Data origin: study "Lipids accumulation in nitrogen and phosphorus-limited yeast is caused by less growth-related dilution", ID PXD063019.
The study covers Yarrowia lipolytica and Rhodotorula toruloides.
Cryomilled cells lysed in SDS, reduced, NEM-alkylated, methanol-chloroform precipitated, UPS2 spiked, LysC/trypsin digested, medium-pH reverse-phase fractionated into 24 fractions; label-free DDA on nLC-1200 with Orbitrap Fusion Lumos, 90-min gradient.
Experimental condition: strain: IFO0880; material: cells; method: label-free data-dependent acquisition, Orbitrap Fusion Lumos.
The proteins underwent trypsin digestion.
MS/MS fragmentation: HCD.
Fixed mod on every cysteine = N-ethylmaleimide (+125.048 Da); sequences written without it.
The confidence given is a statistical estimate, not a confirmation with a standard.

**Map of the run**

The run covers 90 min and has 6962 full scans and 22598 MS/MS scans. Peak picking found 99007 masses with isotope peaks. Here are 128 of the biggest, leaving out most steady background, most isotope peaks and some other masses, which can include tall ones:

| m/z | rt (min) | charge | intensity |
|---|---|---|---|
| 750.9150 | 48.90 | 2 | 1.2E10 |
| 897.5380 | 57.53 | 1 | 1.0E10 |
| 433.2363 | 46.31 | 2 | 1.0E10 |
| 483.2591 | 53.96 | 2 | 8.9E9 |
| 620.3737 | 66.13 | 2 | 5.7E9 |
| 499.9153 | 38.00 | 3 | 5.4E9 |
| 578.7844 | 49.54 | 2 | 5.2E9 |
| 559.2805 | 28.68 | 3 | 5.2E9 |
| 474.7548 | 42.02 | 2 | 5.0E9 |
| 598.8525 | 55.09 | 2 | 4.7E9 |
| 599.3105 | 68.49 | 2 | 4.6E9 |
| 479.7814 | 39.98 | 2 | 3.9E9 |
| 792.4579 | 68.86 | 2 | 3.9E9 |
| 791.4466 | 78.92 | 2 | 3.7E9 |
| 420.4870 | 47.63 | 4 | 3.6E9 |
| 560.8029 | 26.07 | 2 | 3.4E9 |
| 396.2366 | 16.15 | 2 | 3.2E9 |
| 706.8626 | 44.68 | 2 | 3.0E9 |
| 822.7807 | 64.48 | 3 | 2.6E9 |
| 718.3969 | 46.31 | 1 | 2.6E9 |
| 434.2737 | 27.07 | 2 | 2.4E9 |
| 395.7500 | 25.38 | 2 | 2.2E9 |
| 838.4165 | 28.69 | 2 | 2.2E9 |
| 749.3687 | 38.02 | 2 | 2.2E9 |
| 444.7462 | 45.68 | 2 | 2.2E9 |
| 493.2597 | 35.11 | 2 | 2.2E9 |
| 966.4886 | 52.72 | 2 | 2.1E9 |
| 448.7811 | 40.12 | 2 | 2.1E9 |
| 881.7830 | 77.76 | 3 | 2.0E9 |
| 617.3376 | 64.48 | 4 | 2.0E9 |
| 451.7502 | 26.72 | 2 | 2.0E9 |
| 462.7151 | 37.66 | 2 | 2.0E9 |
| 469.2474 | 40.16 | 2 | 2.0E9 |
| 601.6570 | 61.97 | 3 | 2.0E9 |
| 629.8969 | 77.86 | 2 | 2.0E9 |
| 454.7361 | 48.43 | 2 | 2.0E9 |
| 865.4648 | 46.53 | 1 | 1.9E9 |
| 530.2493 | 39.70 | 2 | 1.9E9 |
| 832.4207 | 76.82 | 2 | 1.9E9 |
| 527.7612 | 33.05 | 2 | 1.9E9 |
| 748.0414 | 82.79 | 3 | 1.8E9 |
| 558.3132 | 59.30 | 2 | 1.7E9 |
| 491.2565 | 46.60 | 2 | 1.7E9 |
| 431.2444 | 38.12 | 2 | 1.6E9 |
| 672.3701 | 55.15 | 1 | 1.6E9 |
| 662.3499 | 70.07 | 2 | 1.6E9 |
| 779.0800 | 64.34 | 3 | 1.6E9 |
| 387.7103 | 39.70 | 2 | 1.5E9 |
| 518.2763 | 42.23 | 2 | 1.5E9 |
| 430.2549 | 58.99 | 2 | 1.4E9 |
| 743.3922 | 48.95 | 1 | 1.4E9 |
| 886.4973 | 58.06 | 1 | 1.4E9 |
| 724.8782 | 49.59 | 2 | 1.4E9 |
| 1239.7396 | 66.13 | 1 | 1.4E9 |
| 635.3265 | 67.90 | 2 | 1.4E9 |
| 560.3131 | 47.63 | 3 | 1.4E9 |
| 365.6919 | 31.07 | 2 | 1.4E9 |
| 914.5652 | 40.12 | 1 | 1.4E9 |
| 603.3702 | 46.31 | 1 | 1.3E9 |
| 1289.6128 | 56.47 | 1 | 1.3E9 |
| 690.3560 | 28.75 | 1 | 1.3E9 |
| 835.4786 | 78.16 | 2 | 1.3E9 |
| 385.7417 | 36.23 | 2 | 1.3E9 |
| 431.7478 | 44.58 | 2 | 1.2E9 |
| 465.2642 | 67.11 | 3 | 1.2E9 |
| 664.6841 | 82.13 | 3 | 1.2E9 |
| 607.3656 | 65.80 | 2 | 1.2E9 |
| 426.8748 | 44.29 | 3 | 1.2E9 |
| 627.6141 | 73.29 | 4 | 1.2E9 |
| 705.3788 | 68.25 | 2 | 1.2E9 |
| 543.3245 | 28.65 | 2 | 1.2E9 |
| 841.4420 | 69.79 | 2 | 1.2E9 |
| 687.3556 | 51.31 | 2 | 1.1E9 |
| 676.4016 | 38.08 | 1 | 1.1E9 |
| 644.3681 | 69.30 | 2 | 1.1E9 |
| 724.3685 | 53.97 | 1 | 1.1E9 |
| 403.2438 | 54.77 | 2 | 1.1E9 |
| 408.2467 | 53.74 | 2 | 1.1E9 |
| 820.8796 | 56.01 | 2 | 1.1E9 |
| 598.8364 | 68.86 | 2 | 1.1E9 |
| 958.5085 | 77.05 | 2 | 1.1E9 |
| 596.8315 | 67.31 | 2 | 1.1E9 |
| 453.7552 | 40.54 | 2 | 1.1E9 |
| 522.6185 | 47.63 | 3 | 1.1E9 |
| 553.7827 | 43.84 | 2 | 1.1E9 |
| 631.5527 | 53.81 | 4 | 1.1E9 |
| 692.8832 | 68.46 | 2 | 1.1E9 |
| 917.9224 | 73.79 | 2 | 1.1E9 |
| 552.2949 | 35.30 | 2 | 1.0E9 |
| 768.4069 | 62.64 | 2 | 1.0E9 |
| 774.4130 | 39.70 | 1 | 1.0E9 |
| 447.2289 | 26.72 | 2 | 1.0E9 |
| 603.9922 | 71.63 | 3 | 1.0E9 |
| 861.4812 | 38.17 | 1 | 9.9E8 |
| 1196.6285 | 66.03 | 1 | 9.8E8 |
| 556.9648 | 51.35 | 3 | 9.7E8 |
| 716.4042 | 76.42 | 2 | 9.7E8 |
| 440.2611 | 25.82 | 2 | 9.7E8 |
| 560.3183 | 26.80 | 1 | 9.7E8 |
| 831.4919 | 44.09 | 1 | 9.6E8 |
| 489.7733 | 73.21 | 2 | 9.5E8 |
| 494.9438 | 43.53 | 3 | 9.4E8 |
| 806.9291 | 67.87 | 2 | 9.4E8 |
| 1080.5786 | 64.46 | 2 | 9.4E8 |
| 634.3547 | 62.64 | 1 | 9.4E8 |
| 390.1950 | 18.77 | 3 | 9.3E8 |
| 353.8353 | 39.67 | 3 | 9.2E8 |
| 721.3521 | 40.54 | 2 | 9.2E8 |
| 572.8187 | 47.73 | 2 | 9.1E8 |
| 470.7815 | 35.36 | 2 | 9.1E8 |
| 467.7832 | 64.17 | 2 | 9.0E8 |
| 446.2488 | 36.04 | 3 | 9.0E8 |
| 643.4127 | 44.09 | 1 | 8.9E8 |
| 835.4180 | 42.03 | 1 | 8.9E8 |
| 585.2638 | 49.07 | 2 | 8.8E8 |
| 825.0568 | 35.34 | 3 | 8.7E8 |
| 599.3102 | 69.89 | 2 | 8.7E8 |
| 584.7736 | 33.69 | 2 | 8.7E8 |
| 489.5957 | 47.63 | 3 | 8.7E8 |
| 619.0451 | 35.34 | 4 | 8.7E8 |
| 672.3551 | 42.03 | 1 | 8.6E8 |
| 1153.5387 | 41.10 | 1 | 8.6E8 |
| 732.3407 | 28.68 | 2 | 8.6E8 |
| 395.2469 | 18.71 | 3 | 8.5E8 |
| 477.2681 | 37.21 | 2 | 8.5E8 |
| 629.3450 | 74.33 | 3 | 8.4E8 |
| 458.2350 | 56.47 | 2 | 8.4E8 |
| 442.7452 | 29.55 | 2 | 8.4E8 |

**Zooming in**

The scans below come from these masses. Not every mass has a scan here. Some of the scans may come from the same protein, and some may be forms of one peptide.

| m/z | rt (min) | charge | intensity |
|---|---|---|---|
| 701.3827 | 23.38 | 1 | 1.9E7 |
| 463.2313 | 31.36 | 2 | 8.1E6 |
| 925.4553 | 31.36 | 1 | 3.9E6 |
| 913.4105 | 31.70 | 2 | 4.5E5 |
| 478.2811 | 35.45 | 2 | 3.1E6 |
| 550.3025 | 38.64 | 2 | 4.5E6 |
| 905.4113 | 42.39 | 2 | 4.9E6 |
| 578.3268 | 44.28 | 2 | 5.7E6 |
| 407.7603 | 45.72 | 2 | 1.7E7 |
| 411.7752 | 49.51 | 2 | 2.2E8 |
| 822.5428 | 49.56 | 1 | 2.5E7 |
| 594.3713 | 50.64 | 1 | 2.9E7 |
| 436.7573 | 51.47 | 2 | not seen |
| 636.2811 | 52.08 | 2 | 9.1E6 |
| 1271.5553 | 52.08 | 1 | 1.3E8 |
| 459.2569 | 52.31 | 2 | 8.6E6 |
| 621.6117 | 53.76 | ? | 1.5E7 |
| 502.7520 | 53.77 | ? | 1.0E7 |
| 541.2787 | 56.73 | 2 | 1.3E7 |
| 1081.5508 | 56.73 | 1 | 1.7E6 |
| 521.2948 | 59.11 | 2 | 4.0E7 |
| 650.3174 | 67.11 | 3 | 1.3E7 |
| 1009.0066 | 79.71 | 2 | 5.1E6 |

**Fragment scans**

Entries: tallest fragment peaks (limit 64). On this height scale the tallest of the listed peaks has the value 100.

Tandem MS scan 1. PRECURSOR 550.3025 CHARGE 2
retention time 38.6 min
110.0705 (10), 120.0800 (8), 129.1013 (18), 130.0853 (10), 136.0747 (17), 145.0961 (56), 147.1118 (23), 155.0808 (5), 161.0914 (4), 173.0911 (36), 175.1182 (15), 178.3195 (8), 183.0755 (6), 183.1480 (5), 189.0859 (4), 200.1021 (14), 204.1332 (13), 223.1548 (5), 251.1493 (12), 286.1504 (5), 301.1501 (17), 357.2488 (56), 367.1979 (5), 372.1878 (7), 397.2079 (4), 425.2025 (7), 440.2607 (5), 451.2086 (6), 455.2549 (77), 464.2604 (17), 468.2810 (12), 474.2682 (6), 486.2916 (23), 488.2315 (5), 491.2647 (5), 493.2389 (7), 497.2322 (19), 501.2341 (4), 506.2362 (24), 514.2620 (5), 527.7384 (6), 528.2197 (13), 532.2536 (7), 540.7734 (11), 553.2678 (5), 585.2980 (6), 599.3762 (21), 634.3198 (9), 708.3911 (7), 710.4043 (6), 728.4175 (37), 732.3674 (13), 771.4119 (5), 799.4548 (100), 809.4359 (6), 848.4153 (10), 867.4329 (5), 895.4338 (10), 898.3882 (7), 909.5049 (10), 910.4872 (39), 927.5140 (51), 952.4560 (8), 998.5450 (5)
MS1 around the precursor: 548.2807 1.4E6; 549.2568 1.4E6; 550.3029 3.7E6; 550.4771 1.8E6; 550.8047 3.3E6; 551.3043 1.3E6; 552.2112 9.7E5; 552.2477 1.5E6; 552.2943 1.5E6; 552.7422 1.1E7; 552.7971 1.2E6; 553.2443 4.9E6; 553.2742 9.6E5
Labelled peaks: 147.1118 is y1+ +K, 357.2488 is y3+ +PL, 486.2916 is y4+ +E, 599.3762 is y5+ +I, 728.4175 is y6+ +E, 799.4548 is y7+ +A, 927.5140 is y8+ +Q, 464.2604 is y8++, 998.5450 is y9+ +A, 173.0911 is b2+ +TA, 301.1501 is b3+ +Q, 372.1878 is b4+ +A, 501.2341 is b5+ +E, 129.1013 is y1-H2O+, 130.0853 is y1-NH3+, 468.2810 is y4-H2O+, 710.4043 is y6-H2O+, 909.5049 is y8-H2O+, 910.4872 is y8-NH3+, 455.2549 is y8-H2O++, 491.2647 is y9-NH3++, 155.0808 is b2-H2O+, 145.0961 is a2+, 200.1021 is internal AQ
Plausible peptides:
- TAQAEIEPLK (99%)

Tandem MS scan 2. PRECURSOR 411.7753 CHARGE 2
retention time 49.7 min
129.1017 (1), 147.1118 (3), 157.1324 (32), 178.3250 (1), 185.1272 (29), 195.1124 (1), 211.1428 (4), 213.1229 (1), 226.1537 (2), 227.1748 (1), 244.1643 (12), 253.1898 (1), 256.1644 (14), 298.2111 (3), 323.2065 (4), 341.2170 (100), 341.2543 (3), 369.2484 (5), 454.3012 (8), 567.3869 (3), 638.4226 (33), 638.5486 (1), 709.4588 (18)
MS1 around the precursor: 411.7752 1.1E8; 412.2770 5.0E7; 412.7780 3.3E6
Labelled peaks: 147.1118 is y1+ +K, 244.1643 is y2+ +P, 341.2170 is y3+ +P, 454.3012 is y4+ +I, 567.3869 is y5+ +L, 638.4226 is y6+ +A, 709.4588 is y7+ +A, 185.1272 is b2+ +LA, 256.1644 is b3+ +A, 369.2484 is b4+ +L, 129.1017 is y1-H2O+, 226.1537 is y2-H2O+, 323.2065 is y3-H2O+, 157.1324 is a2+, 341.2543 is a4+, 195.1124 is internal PP, 211.1428 is internal IP, 227.1748 is internal LI, 298.2111 is internal ALI
Plausible peptides:
- LAALIPPK (99%)

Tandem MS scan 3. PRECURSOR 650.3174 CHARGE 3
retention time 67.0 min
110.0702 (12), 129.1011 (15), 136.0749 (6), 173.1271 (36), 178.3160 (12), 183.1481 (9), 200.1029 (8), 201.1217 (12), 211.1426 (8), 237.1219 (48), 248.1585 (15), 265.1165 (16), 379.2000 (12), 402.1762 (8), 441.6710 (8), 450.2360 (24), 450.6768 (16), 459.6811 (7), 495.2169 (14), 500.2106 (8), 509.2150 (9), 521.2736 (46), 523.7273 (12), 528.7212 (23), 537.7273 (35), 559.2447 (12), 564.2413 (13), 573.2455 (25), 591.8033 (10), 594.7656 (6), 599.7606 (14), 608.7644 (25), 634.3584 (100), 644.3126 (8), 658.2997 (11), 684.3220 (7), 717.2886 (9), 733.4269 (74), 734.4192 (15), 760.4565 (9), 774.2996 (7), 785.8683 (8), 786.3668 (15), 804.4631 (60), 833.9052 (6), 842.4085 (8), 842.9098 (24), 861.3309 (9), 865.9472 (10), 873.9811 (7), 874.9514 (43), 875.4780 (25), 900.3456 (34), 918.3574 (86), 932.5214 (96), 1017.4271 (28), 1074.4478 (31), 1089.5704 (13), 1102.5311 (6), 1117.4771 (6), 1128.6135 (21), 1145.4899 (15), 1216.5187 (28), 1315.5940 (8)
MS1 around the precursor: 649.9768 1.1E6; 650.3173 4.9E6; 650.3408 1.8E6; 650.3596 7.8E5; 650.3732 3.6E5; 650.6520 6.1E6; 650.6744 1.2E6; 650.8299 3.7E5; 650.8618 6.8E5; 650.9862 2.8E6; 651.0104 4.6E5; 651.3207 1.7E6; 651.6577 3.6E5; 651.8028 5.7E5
Labelled peaks: 248.1585 is y2+ +TK, 379.2000 is y3+ +M, 450.2360 is y4+ +A, 521.2736 is y5+ +A, 634.3584 is y6+ +I, 733.4269 is y7+ +V, 804.4631 is y8+ +A, 932.5214 is y10+ +GA, 842.9098 is y18++, 265.1165 is b2+ +TY, 402.1762 is b3+ +H, 717.2886 is b6+ +AED, 774.2996 is b7+ +G, 861.3309 is b8+ +S, 918.3574 is b9+ +G, 459.6811 is b9++, 1017.4271 is b10+ +V, 509.2150 is b10++, 1074.4478 is b11+ +G, 537.7273 is b11++, 1145.4899 is b12+ +A, 573.2455 is b12++, 1216.5187 is b13+ +A, 608.7644 is b13++, 1315.5940 is b14+ +V, 658.2997 is b14++, 785.8683 is b17++ +IAA, 129.1011 is y1-H2O+, 833.9052 is y18-H2O++, 900.3456 is b9-H2O+, 450.6768 is b9-H2O++, 500.2106 is b10-H2O++, 528.7212 is b11-H2O++, 564.2413 is b12-H2O++, 599.7606 is b13-H2O++, 237.1219 is a2+, 644.3126 is precursor-H2O+++, 200.1029 is internal GAA, 110.0702 is immonium H, 136.0749 is immonium Y
Plausible peptides:
- TYHAEDGSGVGAAVIAAMTK (99%)

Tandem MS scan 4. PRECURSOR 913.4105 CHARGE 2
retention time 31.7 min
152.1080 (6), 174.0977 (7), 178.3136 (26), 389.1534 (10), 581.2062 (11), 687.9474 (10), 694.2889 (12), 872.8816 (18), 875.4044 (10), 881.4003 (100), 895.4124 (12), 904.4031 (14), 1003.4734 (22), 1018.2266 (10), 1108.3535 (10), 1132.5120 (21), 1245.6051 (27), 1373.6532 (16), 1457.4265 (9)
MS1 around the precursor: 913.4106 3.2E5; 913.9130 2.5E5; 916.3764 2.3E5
Labelled peaks: 875.4044 is y8+, 1003.4734 is y9+ +Q, 1132.5120 is y10+ +E, 1245.6051 is y11+ +L, 1373.6532 is y12+ +Q, 581.2062 is b5+, 694.2889 is b6+ +L, 389.1534 is b4-CH4SO+, 881.4003 is precursor-CH4SO++, 904.4031 is precursor-H2O++
Plausible peptides:
- [Gln->pyro-Glu]-QM[Oxidation]GHQLEQGEQEAVSR (90%)

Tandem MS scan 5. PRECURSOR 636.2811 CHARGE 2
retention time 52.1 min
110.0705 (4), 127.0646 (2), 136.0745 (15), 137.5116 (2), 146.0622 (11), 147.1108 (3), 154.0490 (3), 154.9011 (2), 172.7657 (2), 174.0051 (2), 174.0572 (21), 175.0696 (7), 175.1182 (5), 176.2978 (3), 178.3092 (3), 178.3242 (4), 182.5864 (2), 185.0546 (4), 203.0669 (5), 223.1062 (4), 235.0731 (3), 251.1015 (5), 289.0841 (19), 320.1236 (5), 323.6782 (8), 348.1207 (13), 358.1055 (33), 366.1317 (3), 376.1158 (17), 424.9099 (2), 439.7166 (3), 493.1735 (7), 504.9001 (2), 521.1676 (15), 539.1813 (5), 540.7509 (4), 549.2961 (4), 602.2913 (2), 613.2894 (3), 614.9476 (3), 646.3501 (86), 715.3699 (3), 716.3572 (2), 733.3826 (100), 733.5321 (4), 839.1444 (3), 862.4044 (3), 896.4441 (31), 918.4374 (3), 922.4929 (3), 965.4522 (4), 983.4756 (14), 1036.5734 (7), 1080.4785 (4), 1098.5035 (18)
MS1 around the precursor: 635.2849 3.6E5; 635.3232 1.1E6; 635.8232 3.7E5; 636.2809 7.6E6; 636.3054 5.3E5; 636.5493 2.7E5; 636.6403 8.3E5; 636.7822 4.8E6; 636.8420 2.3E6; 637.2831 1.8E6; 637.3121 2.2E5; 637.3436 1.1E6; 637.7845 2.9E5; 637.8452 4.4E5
Labelled peaks: 175.1182 is y1+ +R, 549.2961 is y5+, 646.3501 is y6+ +P, 323.6782 is y6++, 733.3826 is y7+ +S, 896.4441 is y8+ +Y, 983.4756 is y9+ +S, 1098.5035 is y10+ +D, 174.0572 is b1+ +[Acetyl]-M, 289.0841 is b2+ +D, 376.1158 is b3+ +S, 539.1813 is b4+ +Y, 715.3699 is y7-H2O+, 716.3572 is y7-NH3+, 439.7166 is y8-H2O++, 540.7509 is y10-H2O++, 358.1055 is b3-H2O+, 521.1676 is b4-H2O+, 146.0622 is a1+, 348.1207 is a3+, 175.0696 is internal SS, 185.0546 is internal DS-H2O, 203.0669 is internal DS, 223.1062 is internal SY-CO, 251.1015 is internal SY, 136.0745 is immonium Y
Plausible peptides:
- [Acetyl]-MDSYSPSSSLR (99%)

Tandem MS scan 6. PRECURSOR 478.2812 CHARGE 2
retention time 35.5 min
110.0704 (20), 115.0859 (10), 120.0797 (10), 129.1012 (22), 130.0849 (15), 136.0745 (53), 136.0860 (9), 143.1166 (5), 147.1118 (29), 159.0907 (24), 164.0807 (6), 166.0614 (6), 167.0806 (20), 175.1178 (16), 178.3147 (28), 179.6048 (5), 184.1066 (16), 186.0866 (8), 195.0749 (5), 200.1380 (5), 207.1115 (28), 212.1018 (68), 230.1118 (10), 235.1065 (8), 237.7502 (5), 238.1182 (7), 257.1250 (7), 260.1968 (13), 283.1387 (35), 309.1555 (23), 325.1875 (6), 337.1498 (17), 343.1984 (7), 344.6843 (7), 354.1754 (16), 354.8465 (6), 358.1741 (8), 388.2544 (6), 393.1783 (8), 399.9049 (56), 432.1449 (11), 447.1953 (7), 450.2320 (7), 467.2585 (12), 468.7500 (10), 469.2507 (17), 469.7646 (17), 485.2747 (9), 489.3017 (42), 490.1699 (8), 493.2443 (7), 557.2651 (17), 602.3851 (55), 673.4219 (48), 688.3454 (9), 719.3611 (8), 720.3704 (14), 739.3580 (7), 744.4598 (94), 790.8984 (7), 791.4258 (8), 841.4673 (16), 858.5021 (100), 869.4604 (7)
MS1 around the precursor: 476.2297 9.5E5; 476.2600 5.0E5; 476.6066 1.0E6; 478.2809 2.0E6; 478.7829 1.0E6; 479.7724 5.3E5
Labelled peaks: 147.1118 is y1+ +K, 260.1968 is y2+ +L, 388.2544 is y3+ +Q, 489.3017 is y4+ +T, 602.3851 is y5+ +L, 673.4219 is y6+ +A, 744.4598 is y7+ +A, 858.5021 is y8+ +N, 212.1018 is b2+ +PN, 283.1387 is b3+ +A, 354.1754 is b4+ +A, 467.2585 is b5+ +L, 129.1012 is y1-H2O+, 130.0849 is y1-NH3+, 841.4673 is y8-NH3+, 195.0749 is b2-NH3+, 337.1498 is b4-NH3+, 450.2320 is b5-NH3+, 184.1066 is a2+, 469.7646 is precursor-NH3++, 186.0866 is internal NA, 230.1118 is internal TQ, 257.1250 is internal NAA, 325.1875 is internal LTQ-H2O, 343.1984 is internal LTQ
Plausible peptides:
- PNAALTQLK (99%)

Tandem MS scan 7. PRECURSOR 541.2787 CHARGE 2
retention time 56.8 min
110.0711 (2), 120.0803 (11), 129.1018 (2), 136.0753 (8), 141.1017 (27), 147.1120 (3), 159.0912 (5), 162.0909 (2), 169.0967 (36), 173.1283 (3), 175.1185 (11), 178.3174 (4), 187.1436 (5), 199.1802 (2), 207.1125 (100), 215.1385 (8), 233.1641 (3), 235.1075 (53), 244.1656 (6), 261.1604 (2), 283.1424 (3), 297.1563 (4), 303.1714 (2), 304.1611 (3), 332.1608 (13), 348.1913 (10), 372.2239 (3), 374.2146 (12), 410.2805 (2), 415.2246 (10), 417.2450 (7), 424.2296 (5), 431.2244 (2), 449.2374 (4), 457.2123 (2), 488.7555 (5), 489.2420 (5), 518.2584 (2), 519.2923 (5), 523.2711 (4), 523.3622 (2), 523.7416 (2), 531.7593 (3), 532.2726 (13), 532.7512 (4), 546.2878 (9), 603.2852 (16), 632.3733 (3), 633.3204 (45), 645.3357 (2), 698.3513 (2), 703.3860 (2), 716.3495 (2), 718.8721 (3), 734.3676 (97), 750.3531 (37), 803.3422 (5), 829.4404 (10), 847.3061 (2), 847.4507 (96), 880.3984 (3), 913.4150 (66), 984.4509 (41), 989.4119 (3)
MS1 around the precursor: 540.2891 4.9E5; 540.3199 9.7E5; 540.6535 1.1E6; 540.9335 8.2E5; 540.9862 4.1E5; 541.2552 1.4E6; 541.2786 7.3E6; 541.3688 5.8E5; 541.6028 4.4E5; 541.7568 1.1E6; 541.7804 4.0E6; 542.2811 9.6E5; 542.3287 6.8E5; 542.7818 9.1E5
Labelled peaks: 175.1185 is y1+ +R, 304.1611 is y2+ +E, 417.2450 is y3+ +L, 546.2878 is y4+ +E, 633.3204 is y5+ +S, 734.3676 is y6+ +T, 847.4507 is y7+ +L, 424.2296 is y7++, 235.1075 is b2+ +SF, 348.1913 is b3+ +L, 449.2374 is b4+ +T, 716.3495 is y6-H2O+, 829.4404 is y7-H2O+, 415.2246 is y7-H2O++, 488.7555 is y8-H2O++, 431.2244 is b4-H2O+, 518.2584 is b5-H2O+, 207.1125 is a2+, 532.2726 is precursor-H2O++, 187.1436 is internal LT-CO, 215.1385 is internal LT, 233.1641 is internal FL-CO, 261.1604 is internal FL, 120.0803 is immonium F
Plausible peptides:
- SFLTSELER (99%)

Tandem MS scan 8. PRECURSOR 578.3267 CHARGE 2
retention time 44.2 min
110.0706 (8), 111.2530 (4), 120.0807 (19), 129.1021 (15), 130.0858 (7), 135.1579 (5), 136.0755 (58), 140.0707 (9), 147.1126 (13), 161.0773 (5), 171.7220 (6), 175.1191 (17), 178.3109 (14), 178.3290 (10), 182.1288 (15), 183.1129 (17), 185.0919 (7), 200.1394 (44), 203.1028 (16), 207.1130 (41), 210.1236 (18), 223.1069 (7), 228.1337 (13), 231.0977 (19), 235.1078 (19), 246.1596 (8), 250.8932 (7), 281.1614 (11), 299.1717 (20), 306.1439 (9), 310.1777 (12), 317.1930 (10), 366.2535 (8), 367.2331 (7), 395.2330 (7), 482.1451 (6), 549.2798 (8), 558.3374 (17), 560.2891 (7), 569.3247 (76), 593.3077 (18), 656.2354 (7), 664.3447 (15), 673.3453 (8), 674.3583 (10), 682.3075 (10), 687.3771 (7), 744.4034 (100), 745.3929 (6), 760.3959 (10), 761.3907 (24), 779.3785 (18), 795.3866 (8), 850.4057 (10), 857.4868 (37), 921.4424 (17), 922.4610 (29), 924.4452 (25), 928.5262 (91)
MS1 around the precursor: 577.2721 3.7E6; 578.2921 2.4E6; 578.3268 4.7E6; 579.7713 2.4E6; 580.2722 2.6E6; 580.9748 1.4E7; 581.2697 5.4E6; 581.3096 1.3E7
Labelled peaks: 175.1191 is y1+ +R, 246.1596 is y2+ +A, 317.1930 is y3+ +A, 558.3374 is y5+ +QL, 687.3771 is y6+ +E, 744.4034 is y7+ +G, 857.4868 is y8+ +L, 928.5262 is y9+ +A, 228.1337 is b2+ +QV, 299.1717 is b3+ +A, 210.1236 is b2-H2O+, 281.1614 is b3-H2O+, 395.2330 is b4-NH3+, 200.1394 is a2+, 569.3247 is precursor-H2O++
Plausible peptides:
- QVALGEQLAAR (99%)

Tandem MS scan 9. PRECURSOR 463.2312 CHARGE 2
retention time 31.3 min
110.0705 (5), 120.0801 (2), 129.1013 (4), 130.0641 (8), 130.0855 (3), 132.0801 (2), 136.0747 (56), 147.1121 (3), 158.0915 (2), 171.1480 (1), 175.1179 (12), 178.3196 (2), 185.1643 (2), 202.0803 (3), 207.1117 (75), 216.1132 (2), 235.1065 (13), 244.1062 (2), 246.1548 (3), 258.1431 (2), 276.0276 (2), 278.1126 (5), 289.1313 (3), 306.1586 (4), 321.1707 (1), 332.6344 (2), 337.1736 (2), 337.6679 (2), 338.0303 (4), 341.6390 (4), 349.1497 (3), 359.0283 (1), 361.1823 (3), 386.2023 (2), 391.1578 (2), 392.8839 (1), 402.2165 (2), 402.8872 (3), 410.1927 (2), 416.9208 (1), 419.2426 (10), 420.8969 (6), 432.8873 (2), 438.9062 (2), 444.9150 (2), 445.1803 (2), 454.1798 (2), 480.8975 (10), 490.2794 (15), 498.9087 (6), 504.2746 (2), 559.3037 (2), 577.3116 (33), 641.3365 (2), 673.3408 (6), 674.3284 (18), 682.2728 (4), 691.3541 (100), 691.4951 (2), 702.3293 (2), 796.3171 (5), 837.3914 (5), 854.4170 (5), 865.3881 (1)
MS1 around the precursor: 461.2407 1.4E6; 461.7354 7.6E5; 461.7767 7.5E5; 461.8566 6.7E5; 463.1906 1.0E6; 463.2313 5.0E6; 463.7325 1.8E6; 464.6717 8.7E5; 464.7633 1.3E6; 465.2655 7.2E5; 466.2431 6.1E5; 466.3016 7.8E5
Labelled peaks: 175.1179 is y1+ +R, 306.1586 is y2+ +M, 419.2426 is y3+ +L, 490.2794 is y4+ +A, 577.3116 is y5+ +S, 691.3541 is y6+ +N, 854.4170 is y7+ +Y, 235.1065 is b2+ +AY, 349.1497 is b3+ +N, 158.0915 is y1-NH3+, 289.1313 is y2-NH3+, 402.2165 is y3-NH3+, 559.3037 is y5-H2O+, 673.3408 is y6-H2O+, 674.3284 is y6-NH3+, 337.1736 is y6-H2O++, 337.6679 is y6-NH3++, 837.3914 is y7-NH3+, 207.1117 is a2+, 202.0803 is internal NS, 278.1126 is internal YN, 386.2023 is internal NSAL, 136.0747 is immonium Y
Plausible peptides:
- AYNSALMR (99%)

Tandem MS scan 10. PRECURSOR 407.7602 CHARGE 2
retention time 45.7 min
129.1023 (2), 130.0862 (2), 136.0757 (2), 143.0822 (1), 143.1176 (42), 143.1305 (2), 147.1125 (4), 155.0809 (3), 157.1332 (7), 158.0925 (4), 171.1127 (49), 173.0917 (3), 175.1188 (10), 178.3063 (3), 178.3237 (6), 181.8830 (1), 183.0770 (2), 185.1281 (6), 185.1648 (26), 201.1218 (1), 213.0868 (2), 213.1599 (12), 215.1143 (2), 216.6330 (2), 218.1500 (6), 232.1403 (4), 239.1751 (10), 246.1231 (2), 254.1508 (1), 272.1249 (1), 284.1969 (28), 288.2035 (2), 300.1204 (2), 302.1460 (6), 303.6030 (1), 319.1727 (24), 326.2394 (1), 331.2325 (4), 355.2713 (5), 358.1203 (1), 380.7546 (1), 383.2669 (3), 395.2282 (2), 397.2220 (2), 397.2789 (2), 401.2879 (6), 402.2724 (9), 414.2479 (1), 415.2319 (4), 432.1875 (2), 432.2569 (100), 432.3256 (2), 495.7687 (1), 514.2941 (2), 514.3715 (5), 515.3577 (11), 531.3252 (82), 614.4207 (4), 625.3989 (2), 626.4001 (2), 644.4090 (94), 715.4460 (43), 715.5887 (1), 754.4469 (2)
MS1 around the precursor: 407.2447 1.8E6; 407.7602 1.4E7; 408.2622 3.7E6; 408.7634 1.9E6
Labelled peaks: 175.1188 is y1+ +R, 232.1403 is y2+ +G, 319.1727 is y3+ +S, 432.2569 is y4+ +L, 216.6330 is y4++, 531.3252 is y5+ +V, 644.4090 is y6+ +L, 715.4460 is y7+ +A, 171.1127 is b2+ +VA, 284.1969 is b3+ +L, 383.2669 is b4+ +V, 158.0925 is y1-NH3+, 215.1143 is y2-NH3+, 302.1460 is y3-NH3+, 414.2479 is y4-H2O+, 415.2319 is y4-NH3+, 514.2941 is y5-NH3+, 626.4001 is y6-H2O+, 143.1176 is a2+, 355.2713 is a4+, 157.1332 is internal AL-CO, 185.1281 is internal AL, 185.1648 is internal LV-CO, 201.1218 is internal LS, 213.1599 is internal LV, 397.2789 is internal ALVL
Plausible peptides:
- VALVLSGR (99%)

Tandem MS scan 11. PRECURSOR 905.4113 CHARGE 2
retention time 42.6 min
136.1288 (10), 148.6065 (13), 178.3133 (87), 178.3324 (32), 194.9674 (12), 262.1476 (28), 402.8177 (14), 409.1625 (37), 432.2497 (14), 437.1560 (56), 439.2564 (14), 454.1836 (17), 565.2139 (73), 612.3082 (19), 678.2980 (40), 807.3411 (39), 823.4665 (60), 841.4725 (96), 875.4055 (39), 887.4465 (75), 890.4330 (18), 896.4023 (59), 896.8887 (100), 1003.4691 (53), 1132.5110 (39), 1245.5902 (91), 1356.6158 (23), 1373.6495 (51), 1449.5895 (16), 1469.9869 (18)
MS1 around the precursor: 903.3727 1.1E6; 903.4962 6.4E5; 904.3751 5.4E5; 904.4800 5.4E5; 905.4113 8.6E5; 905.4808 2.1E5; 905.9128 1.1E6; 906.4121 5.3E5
Compared with scan 4, the neutral mass is about 16.00 Da lighter. Shared peaks include scan 4's y8+, y9+, y10+, y11+ and y12+. Moved by the same mass: that scan's b5+ to 565.2139, b6+ to 678.2980.
Labelled peaks: 262.1476 is y2+ +SR, 432.2497 is y4+ +AV, 875.4055 is y8+, 1003.4691 is y9+ +Q, 1132.5110 is y10+ +E, 1245.5902 is y11+ +L, 1373.6495 is y12+ +Q, 437.1560 is b4+, 565.2139 is b5+ +Q, 678.2980 is b6+ +L, 807.3411 is b7+ +E, 1449.5895 is b13+, 1356.6158 is y12-NH3+, 409.1625 is a4+, 896.4023 is precursor-H2O++, 896.8887 is precursor-NH3++, 454.1836 is internal MGHQ
Plausible peptides:
- [Gln->pyro-Glu]-QMGHQLEQGEQEAVSR (99%)

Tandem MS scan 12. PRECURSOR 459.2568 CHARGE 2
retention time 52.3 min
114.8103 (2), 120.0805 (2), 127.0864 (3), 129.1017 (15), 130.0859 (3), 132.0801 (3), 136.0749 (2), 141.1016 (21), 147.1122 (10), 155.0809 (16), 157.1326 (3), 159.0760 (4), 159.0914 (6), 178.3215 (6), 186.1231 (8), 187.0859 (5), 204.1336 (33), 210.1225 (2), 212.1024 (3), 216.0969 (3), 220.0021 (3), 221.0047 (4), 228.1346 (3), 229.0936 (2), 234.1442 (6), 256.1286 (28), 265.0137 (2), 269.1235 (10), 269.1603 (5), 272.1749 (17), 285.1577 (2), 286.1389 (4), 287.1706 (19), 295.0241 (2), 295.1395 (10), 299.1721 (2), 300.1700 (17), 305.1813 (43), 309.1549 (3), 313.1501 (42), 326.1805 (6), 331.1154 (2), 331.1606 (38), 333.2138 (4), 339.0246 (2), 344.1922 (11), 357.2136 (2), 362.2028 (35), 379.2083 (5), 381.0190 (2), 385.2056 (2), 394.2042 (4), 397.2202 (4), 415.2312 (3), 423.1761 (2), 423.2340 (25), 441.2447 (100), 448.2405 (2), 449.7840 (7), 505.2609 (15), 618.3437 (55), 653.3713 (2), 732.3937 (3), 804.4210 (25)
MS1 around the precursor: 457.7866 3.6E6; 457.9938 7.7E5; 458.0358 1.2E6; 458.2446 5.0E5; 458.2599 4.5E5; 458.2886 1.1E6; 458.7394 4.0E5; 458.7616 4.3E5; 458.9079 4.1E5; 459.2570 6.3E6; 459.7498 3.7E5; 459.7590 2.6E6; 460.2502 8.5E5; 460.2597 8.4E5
Labelled peaks: 147.1122 is y1+ +K, 234.1442 is y2+ +S, 333.2138 is y3+ +V, 448.2405 is y4+ +D, 505.2609 is y5+ +G, 618.3437 is y6+ +L, 804.4210 is y7+ +W, 300.1700 is b2+ +IW, 129.1017 is y1-H2O+, 130.0859 is y1-NH3+, 394.2042 is y7-NH3++, 272.1749 is a2+, 286.1389 is internal LGD, 385.2056 is internal LGDV, 159.0914 is immonium W
Plausible peptides:
- IWLGDVSK (99%)

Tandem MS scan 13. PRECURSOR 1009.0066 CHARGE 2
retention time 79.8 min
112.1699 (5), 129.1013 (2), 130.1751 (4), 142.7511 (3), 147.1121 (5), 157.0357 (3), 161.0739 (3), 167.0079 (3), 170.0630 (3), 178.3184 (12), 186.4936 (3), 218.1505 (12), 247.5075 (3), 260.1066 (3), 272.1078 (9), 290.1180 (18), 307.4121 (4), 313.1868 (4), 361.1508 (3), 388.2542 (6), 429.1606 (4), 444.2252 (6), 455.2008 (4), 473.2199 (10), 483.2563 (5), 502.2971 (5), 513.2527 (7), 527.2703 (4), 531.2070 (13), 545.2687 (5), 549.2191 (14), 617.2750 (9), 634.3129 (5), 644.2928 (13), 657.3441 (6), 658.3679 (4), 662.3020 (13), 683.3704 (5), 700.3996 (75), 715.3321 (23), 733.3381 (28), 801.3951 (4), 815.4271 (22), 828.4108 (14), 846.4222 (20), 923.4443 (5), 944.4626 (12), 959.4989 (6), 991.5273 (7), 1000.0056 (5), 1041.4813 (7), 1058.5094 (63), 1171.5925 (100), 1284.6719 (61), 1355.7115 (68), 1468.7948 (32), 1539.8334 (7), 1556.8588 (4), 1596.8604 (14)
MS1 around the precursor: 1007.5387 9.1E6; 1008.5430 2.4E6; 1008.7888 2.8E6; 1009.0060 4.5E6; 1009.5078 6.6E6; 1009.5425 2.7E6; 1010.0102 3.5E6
Labelled peaks: 147.1121 is y1+ +K, 218.1505 is y2+ +A, 388.2542 is y4+ +GI, 502.2971 is y5+ +N, 700.3996 is y7+ +PT, 815.4271 is y8+ +D, 944.4626 is y9+ +E, 1058.5094 is y10+ +N, 1171.5925 is y11+ +I, 1284.6719 is y12+ +I, 1355.7115 is y13+ +A, 1468.7948 is y14+ +L, 1539.8334 is y15+ +A, 1596.8604 is y16+ +G, 290.1180 is b3+ +GMT, 549.2191 is b6+ +MGA, 662.3020 is b7+ +L, 733.3381 is b8+ +A, 846.4222 is b9+ +I, 959.4989 is b10+ +I, 129.1013 is y1-H2O+, 683.3704 is y7-NH3+, 1041.4813 is y10-NH3+, 272.1078 is b3-H2O+, 531.2070 is b6-H2O+, 644.2928 is b7-H2O+, 715.3321 is b8-H2O+, 828.4108 is b9-H2O+, 161.0739 is a2+, 1000.0056 is precursor-H2O++, 260.1066 is internal MGA, 313.1868 is internal GALA, 361.1508 is internal TMGA, 483.2563 is internal PTNGI
Plausible peptides:
- GMTMGALAIINEDPTNGIAK (99%)

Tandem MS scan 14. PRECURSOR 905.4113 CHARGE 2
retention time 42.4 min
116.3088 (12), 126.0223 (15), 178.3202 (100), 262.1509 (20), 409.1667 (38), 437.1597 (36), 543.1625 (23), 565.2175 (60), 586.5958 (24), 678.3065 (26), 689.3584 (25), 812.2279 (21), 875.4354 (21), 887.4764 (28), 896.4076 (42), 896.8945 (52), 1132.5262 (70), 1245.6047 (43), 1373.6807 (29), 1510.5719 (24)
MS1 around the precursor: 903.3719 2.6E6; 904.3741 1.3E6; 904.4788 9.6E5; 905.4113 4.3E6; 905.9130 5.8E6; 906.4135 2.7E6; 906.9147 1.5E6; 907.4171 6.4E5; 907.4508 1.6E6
Same precursor as scan 11 and at about the same time. Shared peaks include scan 11's b4+, b5+, b6+, y2+, y10+ and y11+.
Labelled peaks: 262.1509 is y2+ +SR, 689.3584 is y6+, 875.4354 is y8+ +GE, 1132.5262 is y10+ +EQ, 1245.6047 is y11+ +L, 1373.6807 is y12+ +Q, 437.1597 is b4+, 565.2175 is b5+ +Q, 678.3065 is b6+ +L, 409.1667 is a4+, 896.4076 is precursor-H2O++, 896.8945 is precursor-NH3++
Plausible peptides:
- [Gln->pyro-Glu]-QMGHQLEQGEQEAVSR (90%)

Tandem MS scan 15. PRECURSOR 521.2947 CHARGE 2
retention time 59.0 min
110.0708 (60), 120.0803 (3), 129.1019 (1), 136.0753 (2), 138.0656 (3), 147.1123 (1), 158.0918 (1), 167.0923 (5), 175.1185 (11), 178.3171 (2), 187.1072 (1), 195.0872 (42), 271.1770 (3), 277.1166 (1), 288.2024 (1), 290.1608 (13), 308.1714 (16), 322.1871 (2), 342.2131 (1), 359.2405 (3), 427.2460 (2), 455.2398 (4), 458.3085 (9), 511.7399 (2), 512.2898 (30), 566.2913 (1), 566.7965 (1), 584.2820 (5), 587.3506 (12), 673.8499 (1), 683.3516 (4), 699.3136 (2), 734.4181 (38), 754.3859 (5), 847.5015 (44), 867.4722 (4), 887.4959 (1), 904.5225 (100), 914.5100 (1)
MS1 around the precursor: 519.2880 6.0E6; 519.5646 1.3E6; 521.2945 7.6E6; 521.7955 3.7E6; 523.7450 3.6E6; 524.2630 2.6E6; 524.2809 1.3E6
Labelled peaks: 175.1185 is y1+ +R, 288.2024 is y2+ +L, 359.2405 is y3+ +A, 458.3085 is y4+ +V, 587.3506 is y5+ +E, 734.4181 is y6+ +F, 847.5015 is y7+ +L, 904.5225 is y8+ +G, 195.0872 is b2+ +HG, 308.1714 is b3+ +L, 455.2398 is b4+ +F, 584.2820 is b5+ +E, 683.3516 is b6+ +V, 754.3859 is b7+ +A, 867.4722 is b8+ +L, 158.0918 is y1-NH3+, 271.1770 is y2-NH3+, 342.2131 is y3-NH3+, 887.4959 is y8-NH3+, 290.1608 is b3-H2O+, 167.0923 is a2+, 427.2460 is a4+, 512.2898 is precursor-H2O++, 277.1166 is internal FE, 110.0708 is immonium H, 120.0803 is immonium F
Plausible peptides:
- HGLFEVALR (99%)

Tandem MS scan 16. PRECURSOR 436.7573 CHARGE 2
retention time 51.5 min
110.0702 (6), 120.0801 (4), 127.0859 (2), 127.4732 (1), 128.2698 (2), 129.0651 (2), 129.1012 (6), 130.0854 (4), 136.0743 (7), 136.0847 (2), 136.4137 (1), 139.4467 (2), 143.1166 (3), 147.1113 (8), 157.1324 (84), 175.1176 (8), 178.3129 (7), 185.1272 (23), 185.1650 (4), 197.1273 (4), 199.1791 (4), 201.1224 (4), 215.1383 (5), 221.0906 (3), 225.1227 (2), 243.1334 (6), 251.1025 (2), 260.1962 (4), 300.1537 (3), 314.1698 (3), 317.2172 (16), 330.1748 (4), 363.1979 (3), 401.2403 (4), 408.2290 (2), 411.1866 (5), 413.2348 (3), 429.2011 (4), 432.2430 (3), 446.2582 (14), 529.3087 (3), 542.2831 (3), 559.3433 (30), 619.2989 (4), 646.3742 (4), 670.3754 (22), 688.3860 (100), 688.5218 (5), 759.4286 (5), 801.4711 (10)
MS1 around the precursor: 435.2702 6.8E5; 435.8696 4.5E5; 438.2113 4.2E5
Labelled peaks: 147.1113 is y1+ +K, 260.1962 is y2+ +L, 317.2172 is y3+ +G, 446.2582 is y4+ +E, 559.3433 is y5+ +L, 688.3860 is y6+ +E, 801.4711 is y7+ +L, 401.2403 is y7++, 185.1272 is b2+ +AL, 314.1698 is b3+ +E, 129.1012 is y1-H2O+, 130.0854 is y1-NH3+, 670.3754 is y6-H2O+, 157.1324 is a2+, 215.1383 is internal LE-CO, 225.1227 is internal LE-H2O, 243.1334 is internal LE, 300.1537 is internal LEG, 413.2348 is internal LEGL
Plausible peptides:
- ALELEGLK (99%)

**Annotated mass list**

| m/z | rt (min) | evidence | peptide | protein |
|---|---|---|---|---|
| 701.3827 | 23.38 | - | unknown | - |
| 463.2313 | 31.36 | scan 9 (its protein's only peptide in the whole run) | AYNSALMR | RHTO0S10e00276g1_1 (A0A061BCU2) (rests on one peptide) |
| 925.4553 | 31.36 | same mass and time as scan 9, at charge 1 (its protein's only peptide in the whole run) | AYNSALMR | RHTO0S10e00276g1_1 (A0A061BCU2) (rests on one peptide) |
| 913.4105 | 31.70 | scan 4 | [Gln->pyro-Glu]-QM[Oxidation]GHQLEQGEQEAVSR | BY PROTMAP: gi|472585579|gb|EMS23130.1| nucleoprotein TPR [Rhodosporidium toruloides NP11] gi|647400737|emb|CDR46462.1| RHTO0S12e04720g1_1 [Rhodosporidium toruloides] (A0A0K3CLX6) |
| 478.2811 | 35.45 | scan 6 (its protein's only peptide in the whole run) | PNAALTQLK | BY PROTMAP: gi|472586985|gb|EMS24484.1| phosphatase activator [Rhodosporidium toruloides NP11] gi|647394830|emb|CDR36064.1| RHTO0S01e13410g1_1 [Rhodosporidium toruloides] (A0A0K3CDQ1) (rests on one peptide) |
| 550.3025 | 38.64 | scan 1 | TAQAEIEPLK | BY PROTMAP: gi|472585579|gb|EMS23130.1| nucleoprotein TPR [Rhodosporidium toruloides NP11] gi|647400737|emb|CDR46462.1| RHTO0S12e04720g1_1 [Rhodosporidium toruloides] (A0A0K3CLX6) |
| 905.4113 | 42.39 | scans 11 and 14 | [Gln->pyro-Glu]-QMGHQLEQGEQEAVSR | BY PROTMAP: gi|472585579|gb|EMS23130.1| nucleoprotein TPR [Rhodosporidium toruloides NP11] gi|647400737|emb|CDR46462.1| RHTO0S12e04720g1_1 [Rhodosporidium toruloides] (A0A0K3CLX6) |
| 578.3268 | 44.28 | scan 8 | QVALGEQLAAR | RHTO0S09e03114g1_1 (A0A061BBQ2) |
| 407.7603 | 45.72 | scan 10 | VALVLSGR | 60S ribosomal protein L27 (A0A511KC98) |
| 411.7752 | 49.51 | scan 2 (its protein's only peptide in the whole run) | LAALIPPK | BY PROTMAP: gi|472585380|gb|EMS22934.1| F-type H+-transporting ATPase subunit f [Rhodosporidium toruloides NP11] (A0A0K3CLQ4) (rests on one peptide) |
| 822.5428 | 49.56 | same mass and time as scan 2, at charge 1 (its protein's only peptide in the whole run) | LAALIPPK | BY PROTMAP: gi|472585380|gb|EMS22934.1| F-type H+-transporting ATPase subunit f [Rhodosporidium toruloides NP11] (A0A0K3CLQ4) (rests on one peptide) |
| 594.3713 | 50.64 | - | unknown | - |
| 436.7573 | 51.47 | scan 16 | ALELEGLK | 60S ribosomal protein L27 (A0A511KC98) |
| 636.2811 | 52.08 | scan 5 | [Acetyl]-MDSYSPSSSLR | RHTO0S09e03114g1_1 (A0A061BBQ2) |
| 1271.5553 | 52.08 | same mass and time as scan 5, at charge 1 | [Acetyl]-MDSYSPSSSLR | RHTO0S09e03114g1_1 (A0A061BBQ2) |
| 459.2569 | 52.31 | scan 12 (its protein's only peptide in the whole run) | IWLGDVSK | Vacuolar membrane protein (A0A511KHS1) (rests on one peptide) |
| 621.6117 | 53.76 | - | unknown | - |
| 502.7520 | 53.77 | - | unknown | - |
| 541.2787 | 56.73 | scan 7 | SFLTSELER | BY PROTMAP: gi|472585579|gb|EMS23130.1| nucleoprotein TPR [Rhodosporidium toruloides NP11] gi|647400737|emb|CDR46462.1| RHTO0S12e04720g1_1 [Rhodosporidium toruloides] (A0A0K3CLX6) |
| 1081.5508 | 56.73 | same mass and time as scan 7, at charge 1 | SFLTSELER | BY PROTMAP: gi|472585579|gb|EMS23130.1| nucleoprotein TPR [Rhodosporidium toruloides NP11] gi|647400737|emb|CDR46462.1| RHTO0S12e04720g1_1 [Rhodosporidium toruloides] (A0A0K3CLX6) |
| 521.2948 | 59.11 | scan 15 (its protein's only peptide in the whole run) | HGLFEVALR | Pol II transcription elongation factor (A0A2T0A8N5) (rests on one peptide) |
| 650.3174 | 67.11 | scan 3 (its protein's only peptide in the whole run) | TYHAEDGSGVGAAVIAAMTK | Phosphotransferase (A0A0K3C5R0) (rests on one peptide) |
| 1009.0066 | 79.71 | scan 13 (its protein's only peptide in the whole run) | GMTMGALAIINEDPTNGIAK | Heparinase II/III-like C-terminal domain-containing protein (A0A2T0ABP9) (rests on one peptide) |

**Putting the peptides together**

- Scans 1, 4, 7, 11 and 14: 3 peptides of BY PROTMAP: gi|472585579|gb|EMS23130.1| nucleoprotein TPR [Rhodosporidium toruloides NP11] gi|647400737|emb|CDR46462.1| RHTO0S12e04720g1_1 [Rhodosporidium toruloides] (FGENESH: predicted gene_14.70, A0A0K3CLX6). These scans cover residues 175-183, 550-565 and 1286-1295 of its 1950 residues.
- Scans 5 and 8: 2 peptides of RHTO0S09e03114g1_1 (RHTO0S_09e03114g, A0A061BBQ2). These scans cover residues 1-11 and 101-111 of its 271 residues.
- Scans 10 and 16: 2 peptides of 60S ribosomal protein L27 (Rt10032_c04g2006, A0A511KC98). These scans cover residues 10-17 and 86-93 of its 136 residues.